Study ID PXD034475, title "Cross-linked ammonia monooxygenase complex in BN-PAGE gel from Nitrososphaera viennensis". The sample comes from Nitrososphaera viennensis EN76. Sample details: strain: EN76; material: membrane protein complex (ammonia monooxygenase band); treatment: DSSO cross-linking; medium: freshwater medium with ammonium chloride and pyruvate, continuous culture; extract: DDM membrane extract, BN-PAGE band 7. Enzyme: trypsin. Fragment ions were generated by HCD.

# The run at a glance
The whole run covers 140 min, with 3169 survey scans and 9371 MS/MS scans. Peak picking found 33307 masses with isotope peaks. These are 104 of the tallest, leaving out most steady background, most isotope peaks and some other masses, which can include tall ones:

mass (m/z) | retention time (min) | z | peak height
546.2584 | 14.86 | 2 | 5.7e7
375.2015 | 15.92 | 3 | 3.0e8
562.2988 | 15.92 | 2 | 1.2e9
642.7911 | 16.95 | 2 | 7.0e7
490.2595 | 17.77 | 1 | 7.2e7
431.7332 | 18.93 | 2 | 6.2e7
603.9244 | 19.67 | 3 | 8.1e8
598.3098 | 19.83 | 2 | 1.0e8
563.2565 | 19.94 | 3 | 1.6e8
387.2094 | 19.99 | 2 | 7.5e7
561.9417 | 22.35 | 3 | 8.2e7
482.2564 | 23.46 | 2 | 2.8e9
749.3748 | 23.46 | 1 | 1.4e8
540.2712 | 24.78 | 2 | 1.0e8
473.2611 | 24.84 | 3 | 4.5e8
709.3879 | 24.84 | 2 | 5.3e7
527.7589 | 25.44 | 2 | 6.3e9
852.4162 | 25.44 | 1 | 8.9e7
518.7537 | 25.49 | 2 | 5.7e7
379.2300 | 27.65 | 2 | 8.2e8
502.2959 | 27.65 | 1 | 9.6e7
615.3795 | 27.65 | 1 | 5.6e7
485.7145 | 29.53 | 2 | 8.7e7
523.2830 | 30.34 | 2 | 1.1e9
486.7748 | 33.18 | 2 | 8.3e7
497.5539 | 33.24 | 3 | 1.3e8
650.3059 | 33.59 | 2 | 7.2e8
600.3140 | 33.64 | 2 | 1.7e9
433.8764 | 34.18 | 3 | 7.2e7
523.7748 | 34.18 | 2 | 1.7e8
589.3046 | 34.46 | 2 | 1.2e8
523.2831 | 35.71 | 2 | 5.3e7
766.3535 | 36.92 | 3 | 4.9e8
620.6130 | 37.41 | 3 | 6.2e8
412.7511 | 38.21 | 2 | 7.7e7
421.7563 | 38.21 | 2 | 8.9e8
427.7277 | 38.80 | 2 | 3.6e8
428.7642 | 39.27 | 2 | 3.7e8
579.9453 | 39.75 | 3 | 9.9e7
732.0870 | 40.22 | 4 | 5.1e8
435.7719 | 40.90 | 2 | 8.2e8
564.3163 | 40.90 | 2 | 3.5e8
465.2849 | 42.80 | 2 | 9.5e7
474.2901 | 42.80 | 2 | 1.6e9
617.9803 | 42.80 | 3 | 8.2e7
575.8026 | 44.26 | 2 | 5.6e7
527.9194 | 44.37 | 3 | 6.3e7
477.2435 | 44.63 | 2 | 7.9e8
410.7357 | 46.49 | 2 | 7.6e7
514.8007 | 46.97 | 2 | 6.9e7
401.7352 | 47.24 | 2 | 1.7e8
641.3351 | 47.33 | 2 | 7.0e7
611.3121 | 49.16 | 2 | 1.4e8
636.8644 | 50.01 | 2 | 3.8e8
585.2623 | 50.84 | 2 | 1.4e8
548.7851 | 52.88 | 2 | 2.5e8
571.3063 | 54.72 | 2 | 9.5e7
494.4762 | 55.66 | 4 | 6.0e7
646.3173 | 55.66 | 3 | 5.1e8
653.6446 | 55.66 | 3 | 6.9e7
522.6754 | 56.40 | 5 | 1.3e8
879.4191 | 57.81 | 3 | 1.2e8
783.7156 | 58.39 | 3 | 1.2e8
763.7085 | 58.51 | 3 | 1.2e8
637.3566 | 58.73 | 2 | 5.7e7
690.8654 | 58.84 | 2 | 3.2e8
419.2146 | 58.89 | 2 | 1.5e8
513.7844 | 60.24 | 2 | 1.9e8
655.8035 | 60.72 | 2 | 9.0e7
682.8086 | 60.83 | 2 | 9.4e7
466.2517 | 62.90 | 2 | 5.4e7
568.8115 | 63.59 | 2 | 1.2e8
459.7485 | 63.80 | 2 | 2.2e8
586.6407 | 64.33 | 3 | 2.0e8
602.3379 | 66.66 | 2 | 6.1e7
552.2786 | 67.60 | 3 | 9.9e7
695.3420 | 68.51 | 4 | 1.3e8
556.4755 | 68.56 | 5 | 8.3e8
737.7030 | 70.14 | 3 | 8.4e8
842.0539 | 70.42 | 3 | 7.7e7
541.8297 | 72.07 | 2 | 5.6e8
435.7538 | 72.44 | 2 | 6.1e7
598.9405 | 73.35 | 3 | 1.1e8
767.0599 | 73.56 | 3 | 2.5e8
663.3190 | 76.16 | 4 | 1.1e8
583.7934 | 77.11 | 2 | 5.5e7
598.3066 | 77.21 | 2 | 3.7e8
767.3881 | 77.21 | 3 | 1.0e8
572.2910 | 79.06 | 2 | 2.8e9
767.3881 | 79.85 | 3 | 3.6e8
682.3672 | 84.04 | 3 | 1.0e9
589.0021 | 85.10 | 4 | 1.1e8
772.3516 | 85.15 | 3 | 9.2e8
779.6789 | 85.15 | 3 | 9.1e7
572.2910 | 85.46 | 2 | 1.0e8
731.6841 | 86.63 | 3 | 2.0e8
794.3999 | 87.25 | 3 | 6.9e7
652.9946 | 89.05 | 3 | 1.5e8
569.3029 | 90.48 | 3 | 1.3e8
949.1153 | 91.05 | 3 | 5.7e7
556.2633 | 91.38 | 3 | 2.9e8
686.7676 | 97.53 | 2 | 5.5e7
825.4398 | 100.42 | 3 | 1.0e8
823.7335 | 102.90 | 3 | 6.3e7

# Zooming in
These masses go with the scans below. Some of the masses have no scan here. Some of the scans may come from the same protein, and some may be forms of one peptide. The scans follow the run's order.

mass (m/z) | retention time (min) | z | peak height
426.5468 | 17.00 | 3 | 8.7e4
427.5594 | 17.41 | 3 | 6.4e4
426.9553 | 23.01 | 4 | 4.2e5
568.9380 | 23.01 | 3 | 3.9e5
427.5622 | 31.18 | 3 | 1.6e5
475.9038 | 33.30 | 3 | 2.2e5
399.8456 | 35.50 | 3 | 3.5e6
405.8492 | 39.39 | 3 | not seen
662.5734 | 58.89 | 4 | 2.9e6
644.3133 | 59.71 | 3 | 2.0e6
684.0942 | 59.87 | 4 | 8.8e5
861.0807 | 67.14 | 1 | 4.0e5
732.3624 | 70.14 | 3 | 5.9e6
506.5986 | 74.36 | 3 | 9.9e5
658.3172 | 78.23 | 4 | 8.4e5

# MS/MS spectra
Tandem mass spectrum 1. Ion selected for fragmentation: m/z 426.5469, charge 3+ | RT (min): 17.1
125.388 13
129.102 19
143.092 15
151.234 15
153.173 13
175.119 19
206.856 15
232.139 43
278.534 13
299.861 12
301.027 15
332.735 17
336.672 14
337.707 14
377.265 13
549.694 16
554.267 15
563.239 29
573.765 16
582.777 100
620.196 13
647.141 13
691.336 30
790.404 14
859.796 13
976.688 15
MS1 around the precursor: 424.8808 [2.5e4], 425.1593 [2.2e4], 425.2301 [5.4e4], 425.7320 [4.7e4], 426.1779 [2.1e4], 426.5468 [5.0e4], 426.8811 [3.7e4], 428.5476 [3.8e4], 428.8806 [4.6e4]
Fragment annotation:
y1 175.119
y2 232.139
y5 563.239
y6 691.336
y7 790.404
y10^2 554.267
y11^2 582.777
Assignment: IGSETVKSEDGR 99%
From: DNA/RNA-binding protein Alba (albA2, A0A060HN46)

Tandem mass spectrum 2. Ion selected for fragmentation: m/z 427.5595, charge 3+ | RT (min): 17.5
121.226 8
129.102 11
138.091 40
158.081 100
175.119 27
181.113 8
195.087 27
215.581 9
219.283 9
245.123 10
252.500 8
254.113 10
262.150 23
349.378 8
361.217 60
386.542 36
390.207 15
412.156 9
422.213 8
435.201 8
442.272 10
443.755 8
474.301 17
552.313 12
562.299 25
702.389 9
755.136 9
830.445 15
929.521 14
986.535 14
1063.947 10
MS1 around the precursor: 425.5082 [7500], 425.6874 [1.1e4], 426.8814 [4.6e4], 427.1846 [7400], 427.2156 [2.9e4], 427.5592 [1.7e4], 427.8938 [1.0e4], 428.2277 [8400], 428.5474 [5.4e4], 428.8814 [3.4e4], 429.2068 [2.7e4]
Fragment annotation: none
Assignment: no confident match

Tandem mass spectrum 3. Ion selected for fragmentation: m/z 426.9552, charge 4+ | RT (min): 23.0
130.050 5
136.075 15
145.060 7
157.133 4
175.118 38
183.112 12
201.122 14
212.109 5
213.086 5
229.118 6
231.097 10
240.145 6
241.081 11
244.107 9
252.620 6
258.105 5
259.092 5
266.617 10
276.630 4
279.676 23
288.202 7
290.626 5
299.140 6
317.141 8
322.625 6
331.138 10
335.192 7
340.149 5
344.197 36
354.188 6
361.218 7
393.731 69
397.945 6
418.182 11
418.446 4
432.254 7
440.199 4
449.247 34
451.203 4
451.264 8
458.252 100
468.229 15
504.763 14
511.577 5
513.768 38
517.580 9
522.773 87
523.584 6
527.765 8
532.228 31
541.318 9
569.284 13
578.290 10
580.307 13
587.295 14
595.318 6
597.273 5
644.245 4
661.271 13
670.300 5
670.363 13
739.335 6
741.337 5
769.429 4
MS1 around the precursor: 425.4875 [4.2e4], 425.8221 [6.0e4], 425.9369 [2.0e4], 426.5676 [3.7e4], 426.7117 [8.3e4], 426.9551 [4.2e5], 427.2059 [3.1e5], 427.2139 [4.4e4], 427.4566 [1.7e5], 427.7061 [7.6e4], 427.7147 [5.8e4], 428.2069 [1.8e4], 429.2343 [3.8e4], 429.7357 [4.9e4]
Fragment annotation:
y1 175.118
y4^2 279.676
y5^2 344.197
y6^2 393.731
y7^2 458.252
y8^2 522.773
y9^2 587.295
b3 418.182
b4 532.228
b4^2 266.617
b5 661.271
b5^2 331.138
y4-NH3 541.318
y5-NH3 670.363
y5-H2O^2 335.192
y6-NH3 769.429
y7-H2O^2 449.247
y8-H2O^2 513.768
y9-H2O^2 578.290
b2-CH4SO 240.145
b3-CH4SO 354.188
b4-CH4SO 468.229
b4-NH3^2 258.105
b5-CH4SO 597.273
b5-NH3 644.245
b5-NH3^2 322.625
internal-EV-CO 201.122
internal-EV 229.118
internal-EE-CO 231.097
internal-EE-H2O 241.081
internal-EE 259.092
Assignment: M(+15.99)RNNEEEVENLRR 99%
From: Putative phosphate transport regulator (NVIE_0472, A0A060HGD1)

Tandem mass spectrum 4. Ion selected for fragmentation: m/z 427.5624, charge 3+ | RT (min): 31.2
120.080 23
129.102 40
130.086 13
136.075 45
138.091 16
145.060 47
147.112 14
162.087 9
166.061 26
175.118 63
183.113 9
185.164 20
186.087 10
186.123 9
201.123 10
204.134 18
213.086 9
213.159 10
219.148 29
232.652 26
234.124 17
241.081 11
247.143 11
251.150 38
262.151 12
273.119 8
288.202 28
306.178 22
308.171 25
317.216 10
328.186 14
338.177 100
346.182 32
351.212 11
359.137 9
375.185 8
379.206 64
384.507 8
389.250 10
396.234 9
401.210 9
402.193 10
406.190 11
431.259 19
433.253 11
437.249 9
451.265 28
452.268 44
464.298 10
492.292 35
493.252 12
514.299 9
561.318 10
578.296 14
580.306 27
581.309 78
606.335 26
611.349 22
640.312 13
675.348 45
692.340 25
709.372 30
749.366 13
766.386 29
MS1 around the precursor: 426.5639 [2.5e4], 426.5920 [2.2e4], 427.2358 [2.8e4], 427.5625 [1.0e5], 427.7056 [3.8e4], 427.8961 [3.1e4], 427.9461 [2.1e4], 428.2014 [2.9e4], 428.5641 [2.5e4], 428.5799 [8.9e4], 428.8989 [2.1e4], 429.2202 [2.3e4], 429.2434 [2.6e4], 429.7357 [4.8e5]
Fragment annotation:
y1 147.112
y2 204.134
y3 317.216
y4 431.259
y5 578.296
y6 675.348
y6^2 338.177
b2 251.150
b3 308.171
b4 379.206
b5 492.292
b6 606.335
y1-H2O 129.102
y1-NH3 130.086
y2-H2O 186.123
y5-CH4SO 514.299
y6-CH4SO 611.349
y6-CH4SO^2 306.178
a4 351.212
a5 464.298
internal-NPM(+15.99) 359.137
Assignment: IHGAINPM(+15.99)NLGK 99%
From: Putative CPISPR-associated protein Cas7 (cas7-1, A0A060HS64)

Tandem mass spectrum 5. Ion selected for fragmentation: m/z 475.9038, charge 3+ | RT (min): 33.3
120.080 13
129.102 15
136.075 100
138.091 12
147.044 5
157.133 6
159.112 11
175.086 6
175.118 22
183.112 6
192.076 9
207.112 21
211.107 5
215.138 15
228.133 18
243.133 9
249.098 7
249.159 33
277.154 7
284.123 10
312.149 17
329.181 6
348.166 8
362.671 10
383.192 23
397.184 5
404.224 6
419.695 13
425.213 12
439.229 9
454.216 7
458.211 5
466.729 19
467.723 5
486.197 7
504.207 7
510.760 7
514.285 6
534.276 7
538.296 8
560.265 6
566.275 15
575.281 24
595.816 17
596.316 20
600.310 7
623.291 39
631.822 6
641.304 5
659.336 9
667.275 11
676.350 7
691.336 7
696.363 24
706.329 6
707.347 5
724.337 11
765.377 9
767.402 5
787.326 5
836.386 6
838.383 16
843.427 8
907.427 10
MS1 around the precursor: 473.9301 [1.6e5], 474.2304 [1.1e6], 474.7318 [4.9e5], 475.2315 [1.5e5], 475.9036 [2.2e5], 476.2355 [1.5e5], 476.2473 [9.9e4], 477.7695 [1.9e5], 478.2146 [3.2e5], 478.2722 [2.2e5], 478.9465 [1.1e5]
Fragment annotation:
y1 175.118
y5 707.347
y6 836.386
y7 907.427
y7^2 454.216
y8^2 510.760
y9^2 575.281
y10^2 631.822
b2 277.154
y7-CH4SO 843.427
y9-H2O^2 566.275
a2 249.159
immonium Y 136.075
Assignment: YIELAEQEM(+15.99)KR 99%
From: Uncharacterized protein (NVIE_011160, A0A060HP55)

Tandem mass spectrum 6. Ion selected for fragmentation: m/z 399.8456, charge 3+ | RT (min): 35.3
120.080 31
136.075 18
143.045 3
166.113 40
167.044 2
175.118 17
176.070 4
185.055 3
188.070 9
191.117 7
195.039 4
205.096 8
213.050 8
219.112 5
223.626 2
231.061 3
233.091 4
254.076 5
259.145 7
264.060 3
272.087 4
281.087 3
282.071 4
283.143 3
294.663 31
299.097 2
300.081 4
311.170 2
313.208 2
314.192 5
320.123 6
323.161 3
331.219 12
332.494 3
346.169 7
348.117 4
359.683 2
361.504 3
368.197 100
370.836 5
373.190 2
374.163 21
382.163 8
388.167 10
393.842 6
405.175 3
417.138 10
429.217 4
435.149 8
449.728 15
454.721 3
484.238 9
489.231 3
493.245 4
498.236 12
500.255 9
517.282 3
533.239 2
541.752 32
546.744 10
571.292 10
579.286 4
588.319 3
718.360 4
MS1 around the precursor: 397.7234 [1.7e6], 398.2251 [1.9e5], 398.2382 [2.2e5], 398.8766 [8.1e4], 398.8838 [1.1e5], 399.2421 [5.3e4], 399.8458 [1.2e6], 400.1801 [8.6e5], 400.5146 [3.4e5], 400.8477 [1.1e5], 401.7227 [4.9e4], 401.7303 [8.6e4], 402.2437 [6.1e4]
Fragment annotation:
y1 175.118
y2 331.219
y2^2 166.113
y3^2 223.626
y4 517.282
y4^2 259.145
y5 588.319
y5^2 294.663
y6^2 368.197
y7^2 449.728
y8^2 484.238
y8^3 323.161
y9^2 541.752
y9^3 361.504
b2 231.061
b3 300.081
y2-H2O 313.208
y2-NH3 314.192
y3-NH3 429.217
y4-NH3 500.255
y5-NH3 571.292
y6-NH3 718.360
y6-NH3^2 359.683
y9-NH3^2 533.239
b2-H2O 213.050
b3-H2O 282.071
a3 272.087
precursor-H2O^3 393.842
internal-DS(-18.01)-H2O 167.044
internal-DS(-18.01) 185.055
internal-FA-CO 191.117
internal-S(-18.01)Y-CO 205.096
internal-FA 219.112
internal-S(-18.01)Y 233.091
internal-DS(-18.01)Y 348.117
internal-FAAD 405.175
immonium F 120.080
immonium Y 136.075
Assignment: DDS(-18.01)YFAADRR 55% or DD(-18.01)SYFAADRR 30%
The peaks do not settle the modification site.
From: Uncharacterized protein (NVIE_013950, A0A060HK17)

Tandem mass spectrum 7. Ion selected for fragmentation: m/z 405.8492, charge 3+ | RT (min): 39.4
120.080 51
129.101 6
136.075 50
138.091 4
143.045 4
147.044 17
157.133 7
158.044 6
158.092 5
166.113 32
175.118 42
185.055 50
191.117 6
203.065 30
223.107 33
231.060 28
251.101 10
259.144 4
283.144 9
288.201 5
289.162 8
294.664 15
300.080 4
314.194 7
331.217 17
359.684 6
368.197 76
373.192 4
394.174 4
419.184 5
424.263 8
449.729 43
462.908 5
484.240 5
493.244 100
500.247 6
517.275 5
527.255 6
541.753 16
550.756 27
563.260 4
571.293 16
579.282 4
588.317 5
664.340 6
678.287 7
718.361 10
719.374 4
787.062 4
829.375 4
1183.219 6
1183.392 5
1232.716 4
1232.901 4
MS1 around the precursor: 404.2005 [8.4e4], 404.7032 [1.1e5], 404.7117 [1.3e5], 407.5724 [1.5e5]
Fragment annotation:
y1 175.118
y2 331.217
y2^2 166.113
y4 517.275
y4^2 259.144
y5 588.317
y5^2 294.664
y6^2 368.197
y7^2 449.729
y8^2 493.244
y9^2 550.756
b2 231.060
y1-NH3 158.092
y2-NH3 314.194
y5-NH3 571.293
y6-NH3 718.361
y6-NH3^2 359.684
y8-H2O^2 484.240
y9-H2O^2 541.753
b3-H2O 300.080
a2 203.065
internal-SY-CO 223.107
internal-SY 251.101
immonium F 120.080
immonium Y 136.075
Assignment: DDSYFAADRR 99%
From: Uncharacterized protein (NVIE_013950, A0A060HK17)

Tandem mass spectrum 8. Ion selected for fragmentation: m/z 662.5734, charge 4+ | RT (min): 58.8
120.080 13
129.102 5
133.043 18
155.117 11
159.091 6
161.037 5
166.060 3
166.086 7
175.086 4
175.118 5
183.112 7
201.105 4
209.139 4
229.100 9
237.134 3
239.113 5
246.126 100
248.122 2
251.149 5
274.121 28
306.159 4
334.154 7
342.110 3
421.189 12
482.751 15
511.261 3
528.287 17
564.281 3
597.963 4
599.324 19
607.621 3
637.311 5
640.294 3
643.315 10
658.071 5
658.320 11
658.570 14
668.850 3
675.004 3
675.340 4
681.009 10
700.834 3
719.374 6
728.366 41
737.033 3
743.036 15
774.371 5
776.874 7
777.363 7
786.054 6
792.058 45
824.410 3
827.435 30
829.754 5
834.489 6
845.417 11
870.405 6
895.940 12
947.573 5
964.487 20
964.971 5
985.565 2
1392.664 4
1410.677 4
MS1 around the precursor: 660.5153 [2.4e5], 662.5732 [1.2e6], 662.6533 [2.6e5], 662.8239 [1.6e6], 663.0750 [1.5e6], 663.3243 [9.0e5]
Fragment annotation:
y1 175.118
y4 528.287
y5 599.324
y6 728.366
y7 827.435
y8 964.487
y8^2 482.751
y12^2 668.850
y13^2 719.374
y15^2 845.417
y16^2 895.940
y17^3 643.315
y18^3 681.009
y19^3 743.036
y20^3 792.058
y21^3 829.754
b2 274.121
b3 421.189
b15^3 607.621
y4-NH3 511.261
a1 133.043
a2 246.126
precursor-H2O^4 658.071
precursor-NH3^4 658.320
internal-HV-CO 209.139
internal-HV 237.134
internal-HT 239.113
internal-LH 251.149
internal-FW-CO 306.159
internal-FW 334.154
immonium F 120.080
immonium W 159.091
precursor-NH3^4+i 658.570
Assignment: C(+57.02)LFWLHTHDTTGTIHVEAPQQR 99%
From: Uncharacterized protein (NVIE_013950, A0A060HK17)

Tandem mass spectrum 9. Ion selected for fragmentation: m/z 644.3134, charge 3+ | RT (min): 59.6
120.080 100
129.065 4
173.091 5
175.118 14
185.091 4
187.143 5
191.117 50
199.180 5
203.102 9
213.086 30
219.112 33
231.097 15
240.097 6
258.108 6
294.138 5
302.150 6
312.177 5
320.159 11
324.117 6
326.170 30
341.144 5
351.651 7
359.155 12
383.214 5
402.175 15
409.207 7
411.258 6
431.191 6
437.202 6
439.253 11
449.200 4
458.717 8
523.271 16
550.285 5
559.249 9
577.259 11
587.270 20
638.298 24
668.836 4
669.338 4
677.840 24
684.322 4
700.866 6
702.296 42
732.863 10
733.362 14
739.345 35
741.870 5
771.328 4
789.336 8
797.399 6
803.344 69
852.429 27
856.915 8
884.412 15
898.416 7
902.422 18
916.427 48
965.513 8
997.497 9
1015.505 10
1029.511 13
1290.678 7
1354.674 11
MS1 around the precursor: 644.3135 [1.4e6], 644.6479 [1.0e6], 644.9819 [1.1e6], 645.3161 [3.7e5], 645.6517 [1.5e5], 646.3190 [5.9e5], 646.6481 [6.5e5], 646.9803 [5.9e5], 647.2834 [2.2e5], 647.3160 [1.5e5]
Fragment annotation:
y1 175.118
y2 312.177
y3 383.214
y5 587.270
y5^2 294.138
y6 702.296
y6^2 351.651
y7 803.344
y7^2 402.175
y8 916.427
y8^2 458.717
y9 1029.511
y12 1354.674
y12^2 677.840
y13^2 741.870
y15^2 856.915
b2 219.112
b3 320.159
b4 449.200
b5 577.259
b7 789.336
b8 902.422
b9 1015.505
y5-CH4SO 523.271
y6-CH4SO 638.298
y7-CH4SO 739.345
y8-CH4SO 852.429
y8-H2O 898.416
y9-CH4SO 965.513
y12-CH4SO 1290.678
y12-H2O^2 668.836
y13-H2O^2 732.863
y13-NH3^2 733.362
b3-H2O 302.150
b4-H2O 431.191
b5-H2O 559.249
b7-H2O 771.328
b8-H2O 884.412
b9-H2O 997.497
a2 191.117
internal-AT 173.091
internal-PD-CO 185.091
internal-TE-CO 203.102
internal-PD 213.086
internal-TE 231.097
internal-EQ-H2O 240.097
internal-EQ 258.108
internal-PDL 326.170
internal-QPD 341.144
internal-TEQ 359.155
internal-PDLI 439.253
immonium F 120.080
y12-H2O^2+i 669.338
Assignment: FATEQPDLILTN(+0.98)GM(+15.99)AHR 99%
From: Copper-containing nitrite reductase (nirK, A0A060HKX3)

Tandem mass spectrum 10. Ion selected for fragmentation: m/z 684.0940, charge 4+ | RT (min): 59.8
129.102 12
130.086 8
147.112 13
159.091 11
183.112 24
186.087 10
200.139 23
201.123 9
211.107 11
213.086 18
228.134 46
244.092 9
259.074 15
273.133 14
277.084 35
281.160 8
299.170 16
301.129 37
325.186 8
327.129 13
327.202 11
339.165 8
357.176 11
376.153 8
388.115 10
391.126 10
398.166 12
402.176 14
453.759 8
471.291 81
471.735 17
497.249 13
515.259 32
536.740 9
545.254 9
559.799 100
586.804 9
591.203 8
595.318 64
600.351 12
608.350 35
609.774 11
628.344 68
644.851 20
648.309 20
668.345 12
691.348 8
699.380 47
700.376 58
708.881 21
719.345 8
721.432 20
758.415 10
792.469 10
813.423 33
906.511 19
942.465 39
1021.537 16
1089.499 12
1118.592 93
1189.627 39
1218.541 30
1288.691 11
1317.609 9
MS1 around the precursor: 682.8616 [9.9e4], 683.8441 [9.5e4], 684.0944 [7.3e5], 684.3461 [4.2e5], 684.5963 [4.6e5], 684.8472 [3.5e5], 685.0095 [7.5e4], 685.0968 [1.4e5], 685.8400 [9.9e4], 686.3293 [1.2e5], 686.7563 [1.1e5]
Fragment annotation:
y1 147.112
y5 471.291
y6 608.350
y7 721.432
y8 792.469
y9 906.511
y9^2 453.759
y10 1021.537
y11 1118.592
y11^2 559.799
y12 1189.627
y12^2 595.318
y13 1288.691
y13^2 644.851
y14^2 708.881
y15^2 758.415
b2 301.129
b3 402.176
b4 515.259
b5 628.344
b6 699.380
b7 813.423
b8 942.465
b8^2 471.735
b9 1089.499
b9^2 545.254
b10 1218.541
b10^2 609.774
b11 1317.609
y1-H2O 129.102
y1-NH3 130.086
y12-NH3^2 586.804
b4-H2O 497.249
b9-NH3^2 536.740
a2 273.133
a5 600.351
internal-AN 186.087
internal-VQ-CO 200.139
internal-PD 213.086
internal-VQ 228.134
internal-NE 244.092
internal-EM(+15.99)-H2O 259.074
internal-EM(+15.99) 277.084
internal-IAN 299.170
internal-PGGI 325.186
internal-PDN 327.129
internal-VQV 327.202
internal-EVQ-H2O 339.165
internal-EVQ 357.176
internal-M(+15.99)EV 376.153
internal-NEM(+15.99) 391.126
internal-APDN 398.166
internal-PDNALH 648.309
Assignment: HYTLIANEM(+15.99)EVQVAPDNALHPGGIK 99%
From: Copper-containing nitrite reductase (nirK, A0A060HKX3)

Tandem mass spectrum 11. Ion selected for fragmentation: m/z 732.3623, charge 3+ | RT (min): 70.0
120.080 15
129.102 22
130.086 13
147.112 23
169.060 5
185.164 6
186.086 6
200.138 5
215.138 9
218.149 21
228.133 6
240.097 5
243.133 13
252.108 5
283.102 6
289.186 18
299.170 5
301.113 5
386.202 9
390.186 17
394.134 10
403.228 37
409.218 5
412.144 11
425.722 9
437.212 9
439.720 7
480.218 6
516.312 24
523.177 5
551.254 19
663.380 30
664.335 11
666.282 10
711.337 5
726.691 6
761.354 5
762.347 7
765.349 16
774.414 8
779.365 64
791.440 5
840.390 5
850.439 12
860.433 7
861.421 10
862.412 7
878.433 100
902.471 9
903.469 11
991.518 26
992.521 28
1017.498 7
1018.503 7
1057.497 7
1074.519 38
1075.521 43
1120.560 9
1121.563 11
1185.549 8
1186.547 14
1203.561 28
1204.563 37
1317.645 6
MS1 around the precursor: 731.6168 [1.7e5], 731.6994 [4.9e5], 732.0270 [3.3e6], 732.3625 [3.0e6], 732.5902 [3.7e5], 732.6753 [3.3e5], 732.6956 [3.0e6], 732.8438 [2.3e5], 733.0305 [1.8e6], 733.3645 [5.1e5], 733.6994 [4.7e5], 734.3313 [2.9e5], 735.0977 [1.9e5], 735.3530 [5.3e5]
Fragment annotation:
y1 147.112
y7 878.433
y7^2 439.720
y8 991.518
b10 1018.503
b12 1204.563
b13 1317.645
y1-H2O 129.102
y1-NH3 130.086
y7-H2O 860.433
y15-H2O^2 861.421
b12-H2O 1186.547
precursor-NH3^3 726.691
immonium F 120.080
y8+i 992.521
Assignment: GLDGIFGRAMDAIEM(+15.99)LVENK 60%
From: Putative radical SAM domain protein (NVIE_012960, A0A060HQT8), if the peptide is right

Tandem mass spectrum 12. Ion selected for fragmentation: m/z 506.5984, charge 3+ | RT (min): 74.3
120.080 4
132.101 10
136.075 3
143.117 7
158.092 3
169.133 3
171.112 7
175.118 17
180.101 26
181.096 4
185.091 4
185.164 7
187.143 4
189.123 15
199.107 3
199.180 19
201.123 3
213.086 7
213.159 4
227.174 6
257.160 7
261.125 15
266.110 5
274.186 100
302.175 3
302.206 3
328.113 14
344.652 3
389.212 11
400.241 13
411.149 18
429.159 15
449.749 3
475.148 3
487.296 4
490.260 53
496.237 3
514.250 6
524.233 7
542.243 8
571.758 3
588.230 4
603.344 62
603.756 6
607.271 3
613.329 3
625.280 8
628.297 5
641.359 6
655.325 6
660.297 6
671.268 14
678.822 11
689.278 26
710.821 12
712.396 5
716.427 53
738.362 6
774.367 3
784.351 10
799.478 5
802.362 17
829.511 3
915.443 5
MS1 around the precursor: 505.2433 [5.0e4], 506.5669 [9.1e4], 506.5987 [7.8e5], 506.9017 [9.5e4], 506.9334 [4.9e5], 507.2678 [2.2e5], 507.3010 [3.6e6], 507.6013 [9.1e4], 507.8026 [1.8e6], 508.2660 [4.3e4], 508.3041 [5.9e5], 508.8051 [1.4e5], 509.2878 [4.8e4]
Fragment annotation:
y1 175.118
y2 274.186
y3 389.212
y4 490.260
y5 603.344
y5^2 302.175
y6 716.427
y7 829.511
b2 261.125
b5 588.230
b6 689.278
b7 802.362
b8 915.443
y1-NH3 158.092
y2-NH3 257.160
b5-CH4SO 524.233
b6-CH4SO 625.280
b6-H2O 671.268
b7-CH4SO 738.362
b7-H2O 784.351
a7 774.367
internal-PD-CO 185.091
internal-IL-CO 199.180
internal-PD 213.086
internal-IL 227.174
internal-PDD 328.113
internal-PDDT 429.159
internal-M(+15.99)PDD 475.148
internal-PDDTI 542.243
internal-PDDTIL 655.325
Assignment: LM(+15.99)PDDTILITDVR 99%
From: Putative CPISPR-associated protein Cas7 (cas7-1, A0A060HS64)

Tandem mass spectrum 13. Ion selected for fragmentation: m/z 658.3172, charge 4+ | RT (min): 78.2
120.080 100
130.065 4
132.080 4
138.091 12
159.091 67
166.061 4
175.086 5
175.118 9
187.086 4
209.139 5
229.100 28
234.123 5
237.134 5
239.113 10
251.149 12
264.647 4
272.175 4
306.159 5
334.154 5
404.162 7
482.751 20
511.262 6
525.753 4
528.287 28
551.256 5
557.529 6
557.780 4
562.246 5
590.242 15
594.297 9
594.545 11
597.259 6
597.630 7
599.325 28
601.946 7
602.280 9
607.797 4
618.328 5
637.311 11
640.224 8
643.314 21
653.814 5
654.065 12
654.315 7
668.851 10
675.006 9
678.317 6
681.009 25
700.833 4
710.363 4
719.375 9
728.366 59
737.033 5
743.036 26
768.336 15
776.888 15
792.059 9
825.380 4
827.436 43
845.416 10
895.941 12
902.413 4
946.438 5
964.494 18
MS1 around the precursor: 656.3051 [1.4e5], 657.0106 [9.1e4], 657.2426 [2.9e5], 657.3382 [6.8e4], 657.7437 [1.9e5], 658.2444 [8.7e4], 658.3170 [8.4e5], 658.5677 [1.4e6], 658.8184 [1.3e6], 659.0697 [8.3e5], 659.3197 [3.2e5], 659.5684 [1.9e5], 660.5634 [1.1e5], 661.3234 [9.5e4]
Against scan 8, the neutral mass is about 17.02 Da lighter. The peaks in common include scan 8's y12^2, y13^2, y15^2, y16^2, y17^3, y18^3, y19^3 and y20^3. Moved by the same mass, divided by the ion's charge: that scan's b3 to 404.162, b15^3 to 601.946.
Fragment annotation:
y1 175.118
y4 528.287
y4^2 264.647
y5 599.325
y6 728.366
y7 827.436
y8 964.494
y8^2 482.751
y11^2 618.328
y12^2 668.851
y13^2 719.375
y14^2 776.888
y15^2 845.416
y16^2 895.941
y16^3 597.630
y17^3 643.314
y18^3 681.009
y19^3 743.036
y19^4 557.529
y20^3 792.059
y20^4 594.297
b3 404.162
b4 590.242
b9^2 597.259
b15^2 902.413
b15^3 601.946
y4-NH3 511.262
y6-H2O 710.363
b13-H2O^2 768.336
a2 229.100
a4 562.246
precursor-H2O^4 653.814
precursor-NH3^4 654.065
internal-HV-CO 209.139
internal-HV 237.134
internal-HT 239.113
internal-LH 251.149
internal-FW-CO 306.159
internal-FW 334.154
immonium F 120.080
immonium W 159.091
y19^4+i 557.780
y20^4+i 594.545
b15^3+i 602.280
precursor-NH3^4+i 654.315
Assignment: C(+39.99)LFWLHTHDTTGTIHVEAPQQR 70%
From: Uncharacterized protein (NVIE_013950, A0A060HK17), if the peptide is right

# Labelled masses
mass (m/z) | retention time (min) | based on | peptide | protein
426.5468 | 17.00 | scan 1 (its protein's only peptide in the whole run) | IGSETVKSEDGR | albA2 (rests on one peptide)
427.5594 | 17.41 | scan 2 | no label | -
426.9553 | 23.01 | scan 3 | M(+15.99)RNNEEEVENLRR | Putative phosphate transport regulator (A0A060HGD1)
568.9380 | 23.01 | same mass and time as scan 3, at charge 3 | M(+15.99)RNNEEEVENLRR | Putative phosphate transport regulator (A0A060HGD1)
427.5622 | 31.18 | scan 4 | IHGAINPM(+15.99)NLGK | cas7-1
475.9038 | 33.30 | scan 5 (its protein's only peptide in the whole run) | YIELAEQEM(+15.99)KR | Uncharacterized protein (A0A060HP55) (rests on one peptide)
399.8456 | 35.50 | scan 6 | DDS(-18.01)YFAADRR (site uncertain) | Uncharacterized protein (A0A060HK17)
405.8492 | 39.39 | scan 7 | DDSYFAADRR | Uncharacterized protein (A0A060HK17)
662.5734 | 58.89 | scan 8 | C(+57.02)LFWLHTHDTTGTIHVEAPQQR | Uncharacterized protein (A0A060HK17)
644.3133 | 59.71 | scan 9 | FATEQPDLILTN(+0.98)GM(+15.99)AHR | nirK
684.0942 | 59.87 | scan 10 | HYTLIANEM(+15.99)EVQVAPDNALHPGGIK | nirK
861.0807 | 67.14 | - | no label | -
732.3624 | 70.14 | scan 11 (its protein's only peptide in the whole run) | GLDGIFGRAMDAIEM(+15.99)LVENK (uncertain) | Putative radical SAM domain protein (A0A060HQT8), if the peptide is right (rests on one peptide)
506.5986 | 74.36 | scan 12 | LM(+15.99)PDDTILITDVR | cas7-1
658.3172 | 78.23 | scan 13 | C(+39.99)LFWLHTHDTTGTIHVEAPQQR (uncertain) | Uncharacterized protein (A0A060HK17), if the peptide is right

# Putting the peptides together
- Scans 4 and 12: 2 peptides of Putative CPISPR-associated protein Cas7 (cas7-1, A0A060HS64). These scans cover residues 31-43 and 177-188 of its 313 residues.
- Scans 6, 7 and 8: 2 peptides of Uncharacterized protein (NVIE_013950, A0A060HK17). These scans cover residues 9-18 and 95-116 of its 190 residues. Scan 13 may belong here too.
- Scans 9 and 10: 2 peptides of Copper-containing nitrite reductase (nirK, A0A060HKX3). These scans cover residues 42-66 and 204-220 of its 380 residues.